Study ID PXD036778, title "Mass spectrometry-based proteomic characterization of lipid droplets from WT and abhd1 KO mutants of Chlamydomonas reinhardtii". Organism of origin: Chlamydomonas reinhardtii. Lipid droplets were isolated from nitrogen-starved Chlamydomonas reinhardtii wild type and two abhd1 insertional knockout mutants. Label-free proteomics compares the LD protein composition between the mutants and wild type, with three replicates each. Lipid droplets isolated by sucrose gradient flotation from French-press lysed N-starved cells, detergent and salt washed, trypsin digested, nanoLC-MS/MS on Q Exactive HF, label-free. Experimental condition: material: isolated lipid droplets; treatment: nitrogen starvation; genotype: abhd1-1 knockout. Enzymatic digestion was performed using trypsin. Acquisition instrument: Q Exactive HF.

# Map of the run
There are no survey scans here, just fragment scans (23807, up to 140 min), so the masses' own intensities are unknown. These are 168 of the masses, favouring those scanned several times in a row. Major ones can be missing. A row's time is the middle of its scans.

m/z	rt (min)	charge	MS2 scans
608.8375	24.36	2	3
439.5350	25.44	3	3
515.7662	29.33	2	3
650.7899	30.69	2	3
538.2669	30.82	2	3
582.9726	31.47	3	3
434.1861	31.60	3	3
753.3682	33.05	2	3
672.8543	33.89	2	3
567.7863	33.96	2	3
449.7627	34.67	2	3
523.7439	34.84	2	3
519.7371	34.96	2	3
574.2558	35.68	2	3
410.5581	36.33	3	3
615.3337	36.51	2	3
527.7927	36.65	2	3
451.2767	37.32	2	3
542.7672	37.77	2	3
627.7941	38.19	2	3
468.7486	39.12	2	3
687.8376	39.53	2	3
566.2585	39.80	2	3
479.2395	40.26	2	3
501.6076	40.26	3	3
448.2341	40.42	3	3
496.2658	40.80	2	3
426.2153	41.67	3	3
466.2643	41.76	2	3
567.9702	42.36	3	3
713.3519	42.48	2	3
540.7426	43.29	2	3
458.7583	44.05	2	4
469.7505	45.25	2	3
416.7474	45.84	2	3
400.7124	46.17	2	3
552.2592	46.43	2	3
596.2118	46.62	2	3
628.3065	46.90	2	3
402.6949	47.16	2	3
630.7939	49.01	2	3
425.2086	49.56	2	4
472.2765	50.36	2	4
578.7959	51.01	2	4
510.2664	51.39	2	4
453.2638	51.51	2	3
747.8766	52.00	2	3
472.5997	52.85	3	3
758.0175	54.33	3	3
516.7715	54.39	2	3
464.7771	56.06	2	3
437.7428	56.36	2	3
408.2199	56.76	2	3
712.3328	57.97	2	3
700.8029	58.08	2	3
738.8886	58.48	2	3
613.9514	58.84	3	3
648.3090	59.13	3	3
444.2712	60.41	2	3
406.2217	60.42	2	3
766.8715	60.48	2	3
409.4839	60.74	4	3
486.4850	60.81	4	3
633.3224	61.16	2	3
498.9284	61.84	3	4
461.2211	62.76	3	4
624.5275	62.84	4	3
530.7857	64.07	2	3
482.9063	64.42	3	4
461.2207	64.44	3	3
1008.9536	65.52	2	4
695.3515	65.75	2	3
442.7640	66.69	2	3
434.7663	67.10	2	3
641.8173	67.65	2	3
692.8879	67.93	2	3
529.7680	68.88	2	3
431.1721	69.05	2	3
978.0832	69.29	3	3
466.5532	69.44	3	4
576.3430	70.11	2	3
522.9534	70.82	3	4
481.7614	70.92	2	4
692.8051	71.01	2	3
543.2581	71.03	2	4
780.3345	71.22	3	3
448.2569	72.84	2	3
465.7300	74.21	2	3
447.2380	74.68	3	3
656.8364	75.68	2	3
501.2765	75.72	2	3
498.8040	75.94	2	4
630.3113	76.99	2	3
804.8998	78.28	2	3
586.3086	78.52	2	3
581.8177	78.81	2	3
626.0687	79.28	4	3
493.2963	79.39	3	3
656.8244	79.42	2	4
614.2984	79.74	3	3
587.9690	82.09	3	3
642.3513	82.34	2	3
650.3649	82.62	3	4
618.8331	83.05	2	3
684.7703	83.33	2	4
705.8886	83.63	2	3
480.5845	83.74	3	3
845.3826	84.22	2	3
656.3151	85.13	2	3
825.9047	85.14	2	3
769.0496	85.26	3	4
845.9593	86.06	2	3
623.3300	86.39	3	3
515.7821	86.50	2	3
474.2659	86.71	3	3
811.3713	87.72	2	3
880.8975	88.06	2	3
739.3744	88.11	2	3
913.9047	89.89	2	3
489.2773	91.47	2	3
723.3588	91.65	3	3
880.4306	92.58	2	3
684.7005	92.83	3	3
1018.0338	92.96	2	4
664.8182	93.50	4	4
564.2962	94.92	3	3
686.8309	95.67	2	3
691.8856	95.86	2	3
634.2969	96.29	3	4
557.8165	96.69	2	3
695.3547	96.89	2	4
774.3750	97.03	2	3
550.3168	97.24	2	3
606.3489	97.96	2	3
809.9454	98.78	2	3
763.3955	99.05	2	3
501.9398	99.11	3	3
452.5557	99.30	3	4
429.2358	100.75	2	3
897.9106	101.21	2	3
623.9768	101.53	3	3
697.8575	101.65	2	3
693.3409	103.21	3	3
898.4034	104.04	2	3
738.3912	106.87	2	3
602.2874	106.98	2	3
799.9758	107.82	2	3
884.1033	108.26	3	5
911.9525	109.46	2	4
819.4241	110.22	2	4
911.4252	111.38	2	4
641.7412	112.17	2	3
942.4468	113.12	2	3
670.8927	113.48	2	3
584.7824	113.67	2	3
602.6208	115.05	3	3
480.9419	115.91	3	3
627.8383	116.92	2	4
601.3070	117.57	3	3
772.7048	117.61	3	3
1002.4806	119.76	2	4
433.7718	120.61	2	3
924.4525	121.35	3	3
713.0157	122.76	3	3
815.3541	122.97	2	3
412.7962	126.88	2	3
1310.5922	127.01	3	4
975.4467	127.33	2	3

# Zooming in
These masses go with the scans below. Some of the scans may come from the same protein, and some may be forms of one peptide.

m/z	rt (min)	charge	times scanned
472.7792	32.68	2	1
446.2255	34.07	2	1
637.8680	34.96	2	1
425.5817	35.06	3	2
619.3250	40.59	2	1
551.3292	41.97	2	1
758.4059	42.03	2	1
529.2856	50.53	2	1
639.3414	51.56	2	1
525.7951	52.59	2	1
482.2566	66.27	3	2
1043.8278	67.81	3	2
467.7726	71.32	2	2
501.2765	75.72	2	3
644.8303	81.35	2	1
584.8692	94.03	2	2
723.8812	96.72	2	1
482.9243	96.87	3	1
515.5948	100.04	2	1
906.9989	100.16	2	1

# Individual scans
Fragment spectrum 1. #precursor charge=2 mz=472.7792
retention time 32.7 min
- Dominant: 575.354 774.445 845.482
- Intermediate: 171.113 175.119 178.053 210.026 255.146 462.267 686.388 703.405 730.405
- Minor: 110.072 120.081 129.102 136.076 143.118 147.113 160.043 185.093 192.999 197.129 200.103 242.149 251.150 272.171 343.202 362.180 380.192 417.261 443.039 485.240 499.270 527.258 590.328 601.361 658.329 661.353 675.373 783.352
Matched peaks:
- y1 +R, 175.119
- y4 +TVS, 462.267
- y5 +L, 575.354
- y6 +Q, 703.405
- y7 +A, 774.445
- y8 +A, 845.482
- b2 +VA, 171.113
- b3 +A, 242.149
- y6-NH3, 686.388
- y6-H2O²⁺, 343.202
- a2, 143.118
- int. AQ, 200.103
Leading candidate: VAAQLTVSR, 99%

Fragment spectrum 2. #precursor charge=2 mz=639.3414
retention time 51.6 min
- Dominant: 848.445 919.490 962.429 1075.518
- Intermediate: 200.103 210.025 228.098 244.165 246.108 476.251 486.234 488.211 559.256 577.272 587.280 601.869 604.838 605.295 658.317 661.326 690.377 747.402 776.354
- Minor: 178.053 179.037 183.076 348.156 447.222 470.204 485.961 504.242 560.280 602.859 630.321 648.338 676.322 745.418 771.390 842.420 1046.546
Matched peaks:
- y2 +PK, 244.165
- y6, 690.377
- y7 +G, 747.402
- y8 +T, 848.445
- y9 +A, 919.490
- b3 +SSA, 246.108
- b3-H2O, 228.098
- int. PSY, 348.156
- int. PSYV, 447.222
Leading candidate: SSALATGPSYVPK, 99%

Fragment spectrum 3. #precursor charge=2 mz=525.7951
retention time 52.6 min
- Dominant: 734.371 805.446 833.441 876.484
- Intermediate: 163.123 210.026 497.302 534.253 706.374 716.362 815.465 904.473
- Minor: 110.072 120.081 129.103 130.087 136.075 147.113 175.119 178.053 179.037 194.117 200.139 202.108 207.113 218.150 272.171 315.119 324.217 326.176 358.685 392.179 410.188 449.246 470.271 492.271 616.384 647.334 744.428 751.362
Matched peaks:
- y1 +K, 147.113
- y2 +A, 218.150
- b6, 734.371
- b7 +V, 833.441
- b8 +A, 904.473
- y1-H2O, 129.103
- y1-NH3, 130.087
- y2-H2O, 200.139
- b6-H2O, 716.362
- b6-H2O²⁺, 358.685
- a6, 706.374
- a7, 805.446
- a8, 876.484
- int. VEY, 392.179
- Y immonium, 136.075
Leading candidate: KVVEYS[Formyl]VAK, 30%

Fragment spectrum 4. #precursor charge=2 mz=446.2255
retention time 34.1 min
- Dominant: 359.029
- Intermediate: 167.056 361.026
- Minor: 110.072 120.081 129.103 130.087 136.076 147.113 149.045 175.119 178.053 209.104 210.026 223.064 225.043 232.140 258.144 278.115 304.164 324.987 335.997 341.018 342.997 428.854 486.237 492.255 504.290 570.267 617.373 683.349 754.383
Matched peaks:
- y1 +R, 175.119
- y4 +FM[Oxidation]T, 570.267
- y5 +I, 683.349
- y6 +A, 754.383
- b2 +HA, 209.104
- H immonium, 110.072
- F immonium, 120.081
Leading candidate: HAIFM[Oxidation]TR, 90%

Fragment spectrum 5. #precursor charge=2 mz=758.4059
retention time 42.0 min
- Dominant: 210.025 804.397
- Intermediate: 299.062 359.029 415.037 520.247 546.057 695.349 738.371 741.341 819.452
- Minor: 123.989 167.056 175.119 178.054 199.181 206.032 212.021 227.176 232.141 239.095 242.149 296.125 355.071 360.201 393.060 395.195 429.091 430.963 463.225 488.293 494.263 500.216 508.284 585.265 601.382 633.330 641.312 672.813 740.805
Matched peaks: -
Leading candidate: not identified

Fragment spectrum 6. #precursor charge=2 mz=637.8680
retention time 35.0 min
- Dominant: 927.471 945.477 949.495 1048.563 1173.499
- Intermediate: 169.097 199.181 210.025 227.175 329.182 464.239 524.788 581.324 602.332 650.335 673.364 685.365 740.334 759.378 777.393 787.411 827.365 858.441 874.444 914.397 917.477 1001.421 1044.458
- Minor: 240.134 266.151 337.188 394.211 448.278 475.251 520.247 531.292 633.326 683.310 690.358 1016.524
Matched peaks:
- y4, 448.278
- y6 +SD, 650.335
- y9 +GNK, 949.495
- y9²⁺, 475.251
- y10 +V, 1048.563
- y10²⁺, 524.788
- y11²⁺ +L, 581.324
- b2 +LL, 227.175
- a2, 199.181
Leading candidate: LLVGNKSDLTSK, 90%
Further peaks fit a co-eluting peptide: APPPPAAAGGASPAAA, charge 2, m/z 637.33; its peaks: b2 169.097, b3 266.151, y4 329.182, b6 531.292, b7 602.332, b8 673.364, b10 787.411, b12 945.477

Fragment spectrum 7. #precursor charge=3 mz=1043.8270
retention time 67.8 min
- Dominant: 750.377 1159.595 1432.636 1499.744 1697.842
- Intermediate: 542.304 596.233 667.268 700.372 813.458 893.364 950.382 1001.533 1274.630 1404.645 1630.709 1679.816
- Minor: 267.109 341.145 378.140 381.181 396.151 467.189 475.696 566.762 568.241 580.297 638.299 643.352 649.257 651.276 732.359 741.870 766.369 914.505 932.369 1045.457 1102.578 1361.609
Matched peaks:
- y5, 542.304
- y6 +T, 643.352
- y7 +G, 700.372
- y8 +L, 813.458
- y9 +T, 914.505
- y10 +S, 1001.533
- y11 +T, 1102.578
- y12 +G, 1159.595
- y13 +D, 1274.630
- y16 +PGA, 1499.744
- y16²⁺, 750.377
- y18 +PT, 1697.842
- b2 +HE, 267.109
- b3 +E, 396.151
- b4 +A, 467.189
- b5 +E, 596.233
- b6 +A, 667.268
- b8 +PE, 893.364
- b9 +G, 950.382
- b9²⁺, 475.696
- b14, 1361.609
- b15 +A, 1432.636
- y16-NH3²⁺, 741.870
- y18-H2O, 1679.816
- b3-H2O, 378.140
- b6-H2O, 649.257
- b9-H2O, 932.369
- a15, 1404.645
- int. PGAD, 341.145
Leading candidate: HEEAEAPEGPIGSGAPTPGADGTSTLGTPAAQR, 99%

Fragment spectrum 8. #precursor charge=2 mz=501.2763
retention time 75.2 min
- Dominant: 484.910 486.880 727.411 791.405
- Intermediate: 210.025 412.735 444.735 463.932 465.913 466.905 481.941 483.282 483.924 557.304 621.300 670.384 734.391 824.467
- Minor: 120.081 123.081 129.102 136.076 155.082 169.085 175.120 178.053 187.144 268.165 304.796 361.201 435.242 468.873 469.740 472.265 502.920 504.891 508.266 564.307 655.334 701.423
Matched peaks:
- y1 +R, 175.120
- y3 +LM[Oxidation], 435.242
- y5 +GE, 621.300
- y6 +L, 734.391
- y7 +G, 791.405
- y8²⁺ +P, 444.735
- b3 +IPG, 268.165
- y5-CH4SO, 557.304
- y7-CH4SO, 727.411
- y8-CH4SO, 824.467
- y8-CH4SO²⁺, 412.735
Leading candidate: IPGLGELM[Oxidation]R, 99%

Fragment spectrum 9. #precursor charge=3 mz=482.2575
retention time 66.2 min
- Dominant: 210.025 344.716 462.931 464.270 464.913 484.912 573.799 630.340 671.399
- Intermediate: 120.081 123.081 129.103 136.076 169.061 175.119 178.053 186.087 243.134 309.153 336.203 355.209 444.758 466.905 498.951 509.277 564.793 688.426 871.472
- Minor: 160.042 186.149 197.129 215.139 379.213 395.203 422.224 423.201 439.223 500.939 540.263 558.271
Matched peaks:
- y1 +R, 175.119
- y5, 688.426
- y5²⁺, 344.716
- y7²⁺ +AE, 444.758
- y8²⁺ +E, 509.277
- y9²⁺ +E, 573.799
- y10²⁺ +L, 630.340
- b2 +GQ, 186.087
- y5-NH3, 671.399
- y5-NH3²⁺, 336.203
- y7-NH3, 871.472
- y9-H2O²⁺, 564.793
- b2-NH3, 169.061
- int. LE-CO, 215.139
- int. LE, 243.134
- F immonium, 120.081
Leading candidate: GQLEEAEPLFRR, 99%

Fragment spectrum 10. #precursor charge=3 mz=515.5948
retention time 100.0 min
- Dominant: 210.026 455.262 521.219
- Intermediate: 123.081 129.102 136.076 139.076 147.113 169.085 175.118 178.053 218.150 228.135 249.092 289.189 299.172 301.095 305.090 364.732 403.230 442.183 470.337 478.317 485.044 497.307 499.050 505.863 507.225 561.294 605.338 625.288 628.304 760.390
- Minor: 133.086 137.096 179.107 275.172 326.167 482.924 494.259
Matched peaks: -
Leading candidate: no reliable match

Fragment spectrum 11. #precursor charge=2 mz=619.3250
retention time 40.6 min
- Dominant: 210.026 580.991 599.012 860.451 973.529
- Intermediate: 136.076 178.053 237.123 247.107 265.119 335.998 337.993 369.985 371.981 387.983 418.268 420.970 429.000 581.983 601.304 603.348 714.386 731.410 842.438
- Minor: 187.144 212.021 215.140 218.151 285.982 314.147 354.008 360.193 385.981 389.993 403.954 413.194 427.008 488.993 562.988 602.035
Matched peaks:
- y2 +AK, 218.151
- y4 +SI, 418.268
- y6 +GQ, 603.348
- y7 +Q, 731.410
- y8 +E, 860.451
- y9 +I, 973.529
- b2 +YT, 265.119
- y7-NH3, 714.386
- y8-H2O, 842.438
- b2-H2O, 247.107
- b3-H2O, 360.193
- a2, 237.123
- int. TI-CO, 187.144
- int. TI, 215.140
- int. QGQ, 314.147
- Y immonium, 136.076
Leading candidate: YTIEQGQSIAK, 99%

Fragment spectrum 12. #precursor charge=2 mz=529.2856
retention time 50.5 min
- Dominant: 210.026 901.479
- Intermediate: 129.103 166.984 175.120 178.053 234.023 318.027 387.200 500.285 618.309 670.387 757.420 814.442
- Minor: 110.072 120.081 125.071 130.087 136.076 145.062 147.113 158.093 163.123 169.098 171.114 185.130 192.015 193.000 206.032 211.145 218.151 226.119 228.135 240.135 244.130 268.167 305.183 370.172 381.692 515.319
Matched peaks:
- y1 +R, 175.120
- y3 +PD, 387.200
- y4 +L, 500.285
- y6 +GL, 670.387
- y7 +S, 757.420
- y8 +G, 814.442
- y9 +S, 901.479
- b3 +GVS, 244.130
- y1-NH3, 158.093
- b3-H2O, 226.119
- b5-H2O, 370.172
- a2, 129.103
- int. SG, 145.062
- int. GL, 171.114
- int. LP, 211.145
Leading candidate: GVSGSGLLPDR, 99%

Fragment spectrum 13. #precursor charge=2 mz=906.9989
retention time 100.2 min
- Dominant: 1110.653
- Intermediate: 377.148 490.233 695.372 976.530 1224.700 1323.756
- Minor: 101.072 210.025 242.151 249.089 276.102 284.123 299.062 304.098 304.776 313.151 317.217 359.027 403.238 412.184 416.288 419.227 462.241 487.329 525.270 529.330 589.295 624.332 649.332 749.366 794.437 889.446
Matched peaks:
- y3 +AVK, 317.217
- y4 +V, 416.288
- y5 +A, 487.329
- y11, 1110.653
- y12 +N, 1224.700
- y13 +V, 1323.756
- b2 +TM[Oxidation], 249.089
- b3 +Q, 377.148
- b4 +I, 490.233
- b5 +V, 589.295
- b3-CH4SO, 313.151
- a4, 462.241
- int. QI, 242.151
- int. M[Oxidation]Q, 276.102
- int. PEG, 284.123
- int. PEGQ, 412.184
- int. PEGQL, 525.270
- int. PEGQLV, 624.332
- Q immonium, 101.072
Leading candidate: TM[Oxidation]QIVNPEGQLVAVAVK, 99%

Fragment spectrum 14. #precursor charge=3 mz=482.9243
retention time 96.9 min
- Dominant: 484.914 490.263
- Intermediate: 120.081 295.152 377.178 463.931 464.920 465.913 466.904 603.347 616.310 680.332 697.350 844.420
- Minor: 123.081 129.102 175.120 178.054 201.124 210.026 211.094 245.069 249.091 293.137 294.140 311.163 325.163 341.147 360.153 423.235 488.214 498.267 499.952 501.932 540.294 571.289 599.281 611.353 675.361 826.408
Matched peaks:
- y1 +R, 175.120
- y3 +SD, 377.178
- y4 +L, 490.263
- y5 +L, 603.347
- b6, 697.350
- b7 +F, 844.420
- y3-NH3, 360.153
- b6-NH3, 680.332
- b7-H2O, 826.408
- a2, 201.124
- int. PEN, 341.147
- int. PENF, 488.214
- F immonium, 120.081
Leading candidate: DLKPENFLLSDR, 90%

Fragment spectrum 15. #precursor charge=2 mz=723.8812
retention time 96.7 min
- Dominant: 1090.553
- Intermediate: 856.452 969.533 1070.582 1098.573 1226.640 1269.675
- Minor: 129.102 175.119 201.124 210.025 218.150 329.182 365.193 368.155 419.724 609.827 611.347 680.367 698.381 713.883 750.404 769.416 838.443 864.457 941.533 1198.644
Matched peaks:
- y1 +R, 175.119
- y7, 864.457
- y9 +PE, 1090.553
- y10²⁺ +K, 609.827
- b9, 1070.582
- a2, 201.124
Leading candidate: DLKPENFLLSDR, 99%

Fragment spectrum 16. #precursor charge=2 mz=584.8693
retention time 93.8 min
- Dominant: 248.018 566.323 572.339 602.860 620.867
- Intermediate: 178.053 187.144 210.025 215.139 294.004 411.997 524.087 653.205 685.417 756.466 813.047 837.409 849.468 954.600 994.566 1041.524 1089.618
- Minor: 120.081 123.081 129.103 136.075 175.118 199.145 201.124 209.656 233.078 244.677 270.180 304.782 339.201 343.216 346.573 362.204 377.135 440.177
Matched peaks:
- y3 +QSK, 362.204
- y5 +PI, 572.339
- y6²⁺ +L, 343.216
- y7 +A, 756.466
- y9 +VV, 954.600
- b2 +TI, 215.139
- y1-H2O, 129.103
- a2, 187.144
- int. VVA, 270.180
- int. PIQ, 339.201
Leading candidate: TIVVALPIQSK, 99%

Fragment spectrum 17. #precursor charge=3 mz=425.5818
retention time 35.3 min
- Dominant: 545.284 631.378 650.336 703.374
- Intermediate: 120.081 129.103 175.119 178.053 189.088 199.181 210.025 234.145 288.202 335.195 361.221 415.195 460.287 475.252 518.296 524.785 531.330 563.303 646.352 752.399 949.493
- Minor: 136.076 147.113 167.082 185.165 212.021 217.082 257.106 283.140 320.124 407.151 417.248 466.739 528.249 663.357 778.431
Same neutral mass as scan 6, in a different charge state and at about the same time. Recurring here: scan 6's y6, y9, y9²⁺ and y10²⁺.
Matched peaks:
- y1 +K, 147.113
- y2 +S, 234.145
- y3 +T, 335.195
- y5 +DL, 563.303
- y6 +S, 650.336
- y7 +K, 778.431
- y9 +GN, 949.493
- y9²⁺, 475.252
- y10²⁺ +V, 524.785
- y1-H2O, 129.103
- y9-NH3²⁺, 466.739
- a2, 199.181
Leading candidate: LLVGNKSDLTSK, 99%

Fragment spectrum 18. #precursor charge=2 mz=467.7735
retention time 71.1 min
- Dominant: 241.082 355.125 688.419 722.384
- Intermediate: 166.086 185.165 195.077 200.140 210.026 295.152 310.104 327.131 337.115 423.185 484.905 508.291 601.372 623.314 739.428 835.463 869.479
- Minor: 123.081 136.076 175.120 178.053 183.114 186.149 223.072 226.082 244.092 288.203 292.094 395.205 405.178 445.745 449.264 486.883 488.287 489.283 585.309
Matched peaks:
- y1 +R, 175.120
- y3 +YG, 395.205
- y4 +L, 508.291
- y5 +D, 623.314
- y6 +V, 722.384
- y7 +L, 835.463
- a2, 185.165
- Y immonium, 136.076
Leading candidate: VLVDLYGR, 99%

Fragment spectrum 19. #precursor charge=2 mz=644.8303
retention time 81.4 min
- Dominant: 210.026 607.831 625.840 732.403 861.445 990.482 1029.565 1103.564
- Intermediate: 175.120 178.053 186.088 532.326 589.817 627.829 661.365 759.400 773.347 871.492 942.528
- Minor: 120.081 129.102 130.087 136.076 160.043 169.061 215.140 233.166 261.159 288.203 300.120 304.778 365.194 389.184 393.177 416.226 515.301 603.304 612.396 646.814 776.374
Relative to scan 9, this peptide measures about 156.10 Da lighter. The peaks in common include scan 9's b2 and y1. Shifted by that mass: that scan's y5 to 532.326 (y4 here).
Matched peaks:
- y1 +R, 175.120
- y4 +PLF, 532.326
- y5 +E, 661.365
- y6 +A, 732.403
- y7 +E, 861.445
- y8 +E, 990.482
- y9 +L, 1103.564
- b2 +GQ, 186.088
- y4-NH3, 515.301
- b2-NH3, 169.061
- int. LF-CO, 233.166
- int. LF, 261.159
- F immonium, 120.081
Leading candidate: GQLEEAEPLFR, 99%

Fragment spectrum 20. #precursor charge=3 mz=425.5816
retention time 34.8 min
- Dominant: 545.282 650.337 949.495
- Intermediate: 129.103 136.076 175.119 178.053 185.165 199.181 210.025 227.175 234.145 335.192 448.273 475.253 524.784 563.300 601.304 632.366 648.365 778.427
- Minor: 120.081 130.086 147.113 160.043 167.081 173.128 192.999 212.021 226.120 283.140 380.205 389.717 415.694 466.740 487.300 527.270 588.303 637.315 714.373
The same precursor as scan 17. Recurring here: scan 17's y2, y3, y5, y6, y7, y9, y9²⁺ and y10²⁺.
Matched peaks:
- y1 +K, 147.113
- y2 +S, 234.145
- y3 +T, 335.192
- y4 +L, 448.273
- y5 +D, 563.300
- y6 +S, 650.337
- y7 +K, 778.427
- y7²⁺, 389.717
- y9 +GN, 949.495
- y9²⁺, 475.253
- y10²⁺ +V, 524.784
- b2 +LL, 227.175
- y1-H2O, 129.103
- y1-NH3, 130.086
- y9-NH3²⁺, 466.740
- a2, 199.181
Leading candidate: LLVGNKSDLTSK, 99%

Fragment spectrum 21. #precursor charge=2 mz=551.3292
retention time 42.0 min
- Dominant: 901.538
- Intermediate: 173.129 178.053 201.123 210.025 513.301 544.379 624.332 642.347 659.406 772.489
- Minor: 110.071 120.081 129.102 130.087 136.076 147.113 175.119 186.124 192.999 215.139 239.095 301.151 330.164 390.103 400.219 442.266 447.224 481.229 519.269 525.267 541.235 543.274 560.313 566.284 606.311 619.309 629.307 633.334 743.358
Matched peaks:
- y1 +K, 147.113
- y5, 544.379
- y6 +D, 659.406
- y7 +L, 772.489
- y8 +E, 901.538
- b2 +TV, 201.123
- b3 +E, 330.164
- y1-H2O, 129.102
- y1-NH3, 130.087
- y8-H2O²⁺, 442.266
- a2, 173.129
- int. GK, 186.124
- int. DGK, 301.151
- int. DGKV, 400.219
Leading candidate: TVELDGKVIK, 99%

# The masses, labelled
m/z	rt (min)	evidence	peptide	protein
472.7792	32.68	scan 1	VAAQLTVSR	Partial AB-hydrolase lipase domain-containing protein (A0A2K3D712)
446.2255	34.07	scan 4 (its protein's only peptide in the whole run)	HAIFM[Oxidation]TR	Aspartate aminotransferase (A8I263) (rests on one peptide)
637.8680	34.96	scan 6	LLVGNKSDLTSK	YPTC1
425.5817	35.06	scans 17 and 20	LLVGNKSDLTSK	YPTC1
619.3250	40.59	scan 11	YTIEQGQSIAK	PTB2
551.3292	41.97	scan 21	TVELDGKVIK	YPTC1
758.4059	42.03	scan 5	unknown	-
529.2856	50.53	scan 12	GVSGSGLLPDR	Partial AB-hydrolase lipase domain-containing protein (A0A2K3D712)
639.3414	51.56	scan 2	SSALATGPSYVPK	Uncharacterized protein (A0A2K3DCH9)
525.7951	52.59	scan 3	KVVEYS[Formyl]VAK (only a guess)	YPTC1, if the peptide is right
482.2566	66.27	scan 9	GQLEEAEPLFRR	Uncharacterized protein (A0A2K3D212)
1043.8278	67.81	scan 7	HEEAEAPEGPIGSGAPTPGADGTSTLGTPAAQR	Partial AB-hydrolase lipase domain-containing protein (A0A2K3D712)
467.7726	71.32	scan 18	VLVDLYGR	Uncharacterized protein (A0A2K3DYY4)
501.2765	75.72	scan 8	IPGLGELM[Oxidation]R	Partial AB-hydrolase lipase domain-containing protein (A0A2K3D712)
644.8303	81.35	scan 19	GQLEEAEPLFR	Uncharacterized protein (A0A2K3D212)
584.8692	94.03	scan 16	TIVVALPIQSK	Uncharacterized protein (A0A2K3DCH9)
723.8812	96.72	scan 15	DLKPENFLLSDR	Uncharacterized protein (A8IPQ9)
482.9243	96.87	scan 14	DLKPENFLLSDR	Uncharacterized protein (A8IPQ9)
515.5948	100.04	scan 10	unknown	-
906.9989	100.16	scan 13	TM[Oxidation]QIVNPEGQLVAVAVK	Uncharacterized protein (A0A2K3DYY4)

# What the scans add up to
- Scans 1, 7, 8 and 12: 4 peptides of Partial AB-hydrolase lipase domain-containing protein (CHLRE_12g541352v5, A0A2K3D712). These scans cover residues 224-232, 262-294, 528-538 and 1197-1205 of its 1347 residues.
- Scans 2 and 16: 2 peptides of Uncharacterized protein (CHLRE_09g392867v5, A0A2K3DCH9). These scans cover residues 1908-1918 and 3744-3756 of its 4389 residues.
- Scans 6, 17, 20 and 21: 2 peptides of GTP-binding protein YPTC1 (YPTC1, Q39571). These scans cover residues 49-58 and 117-128 of its 203 residues. Scan 3 may belong here too.
- Scans 9 and 19: 2 peptides of Uncharacterized protein (CHLRE_12g495250v5, A0A2K3D212). These scans cover residues 604-615 of its 730 residues.
- Scans 13 and 18: 2 peptides of Uncharacterized protein (CHLRE_03g206750v5, A0A2K3DYY4). These scans cover residues 174-198 of its 299 residues.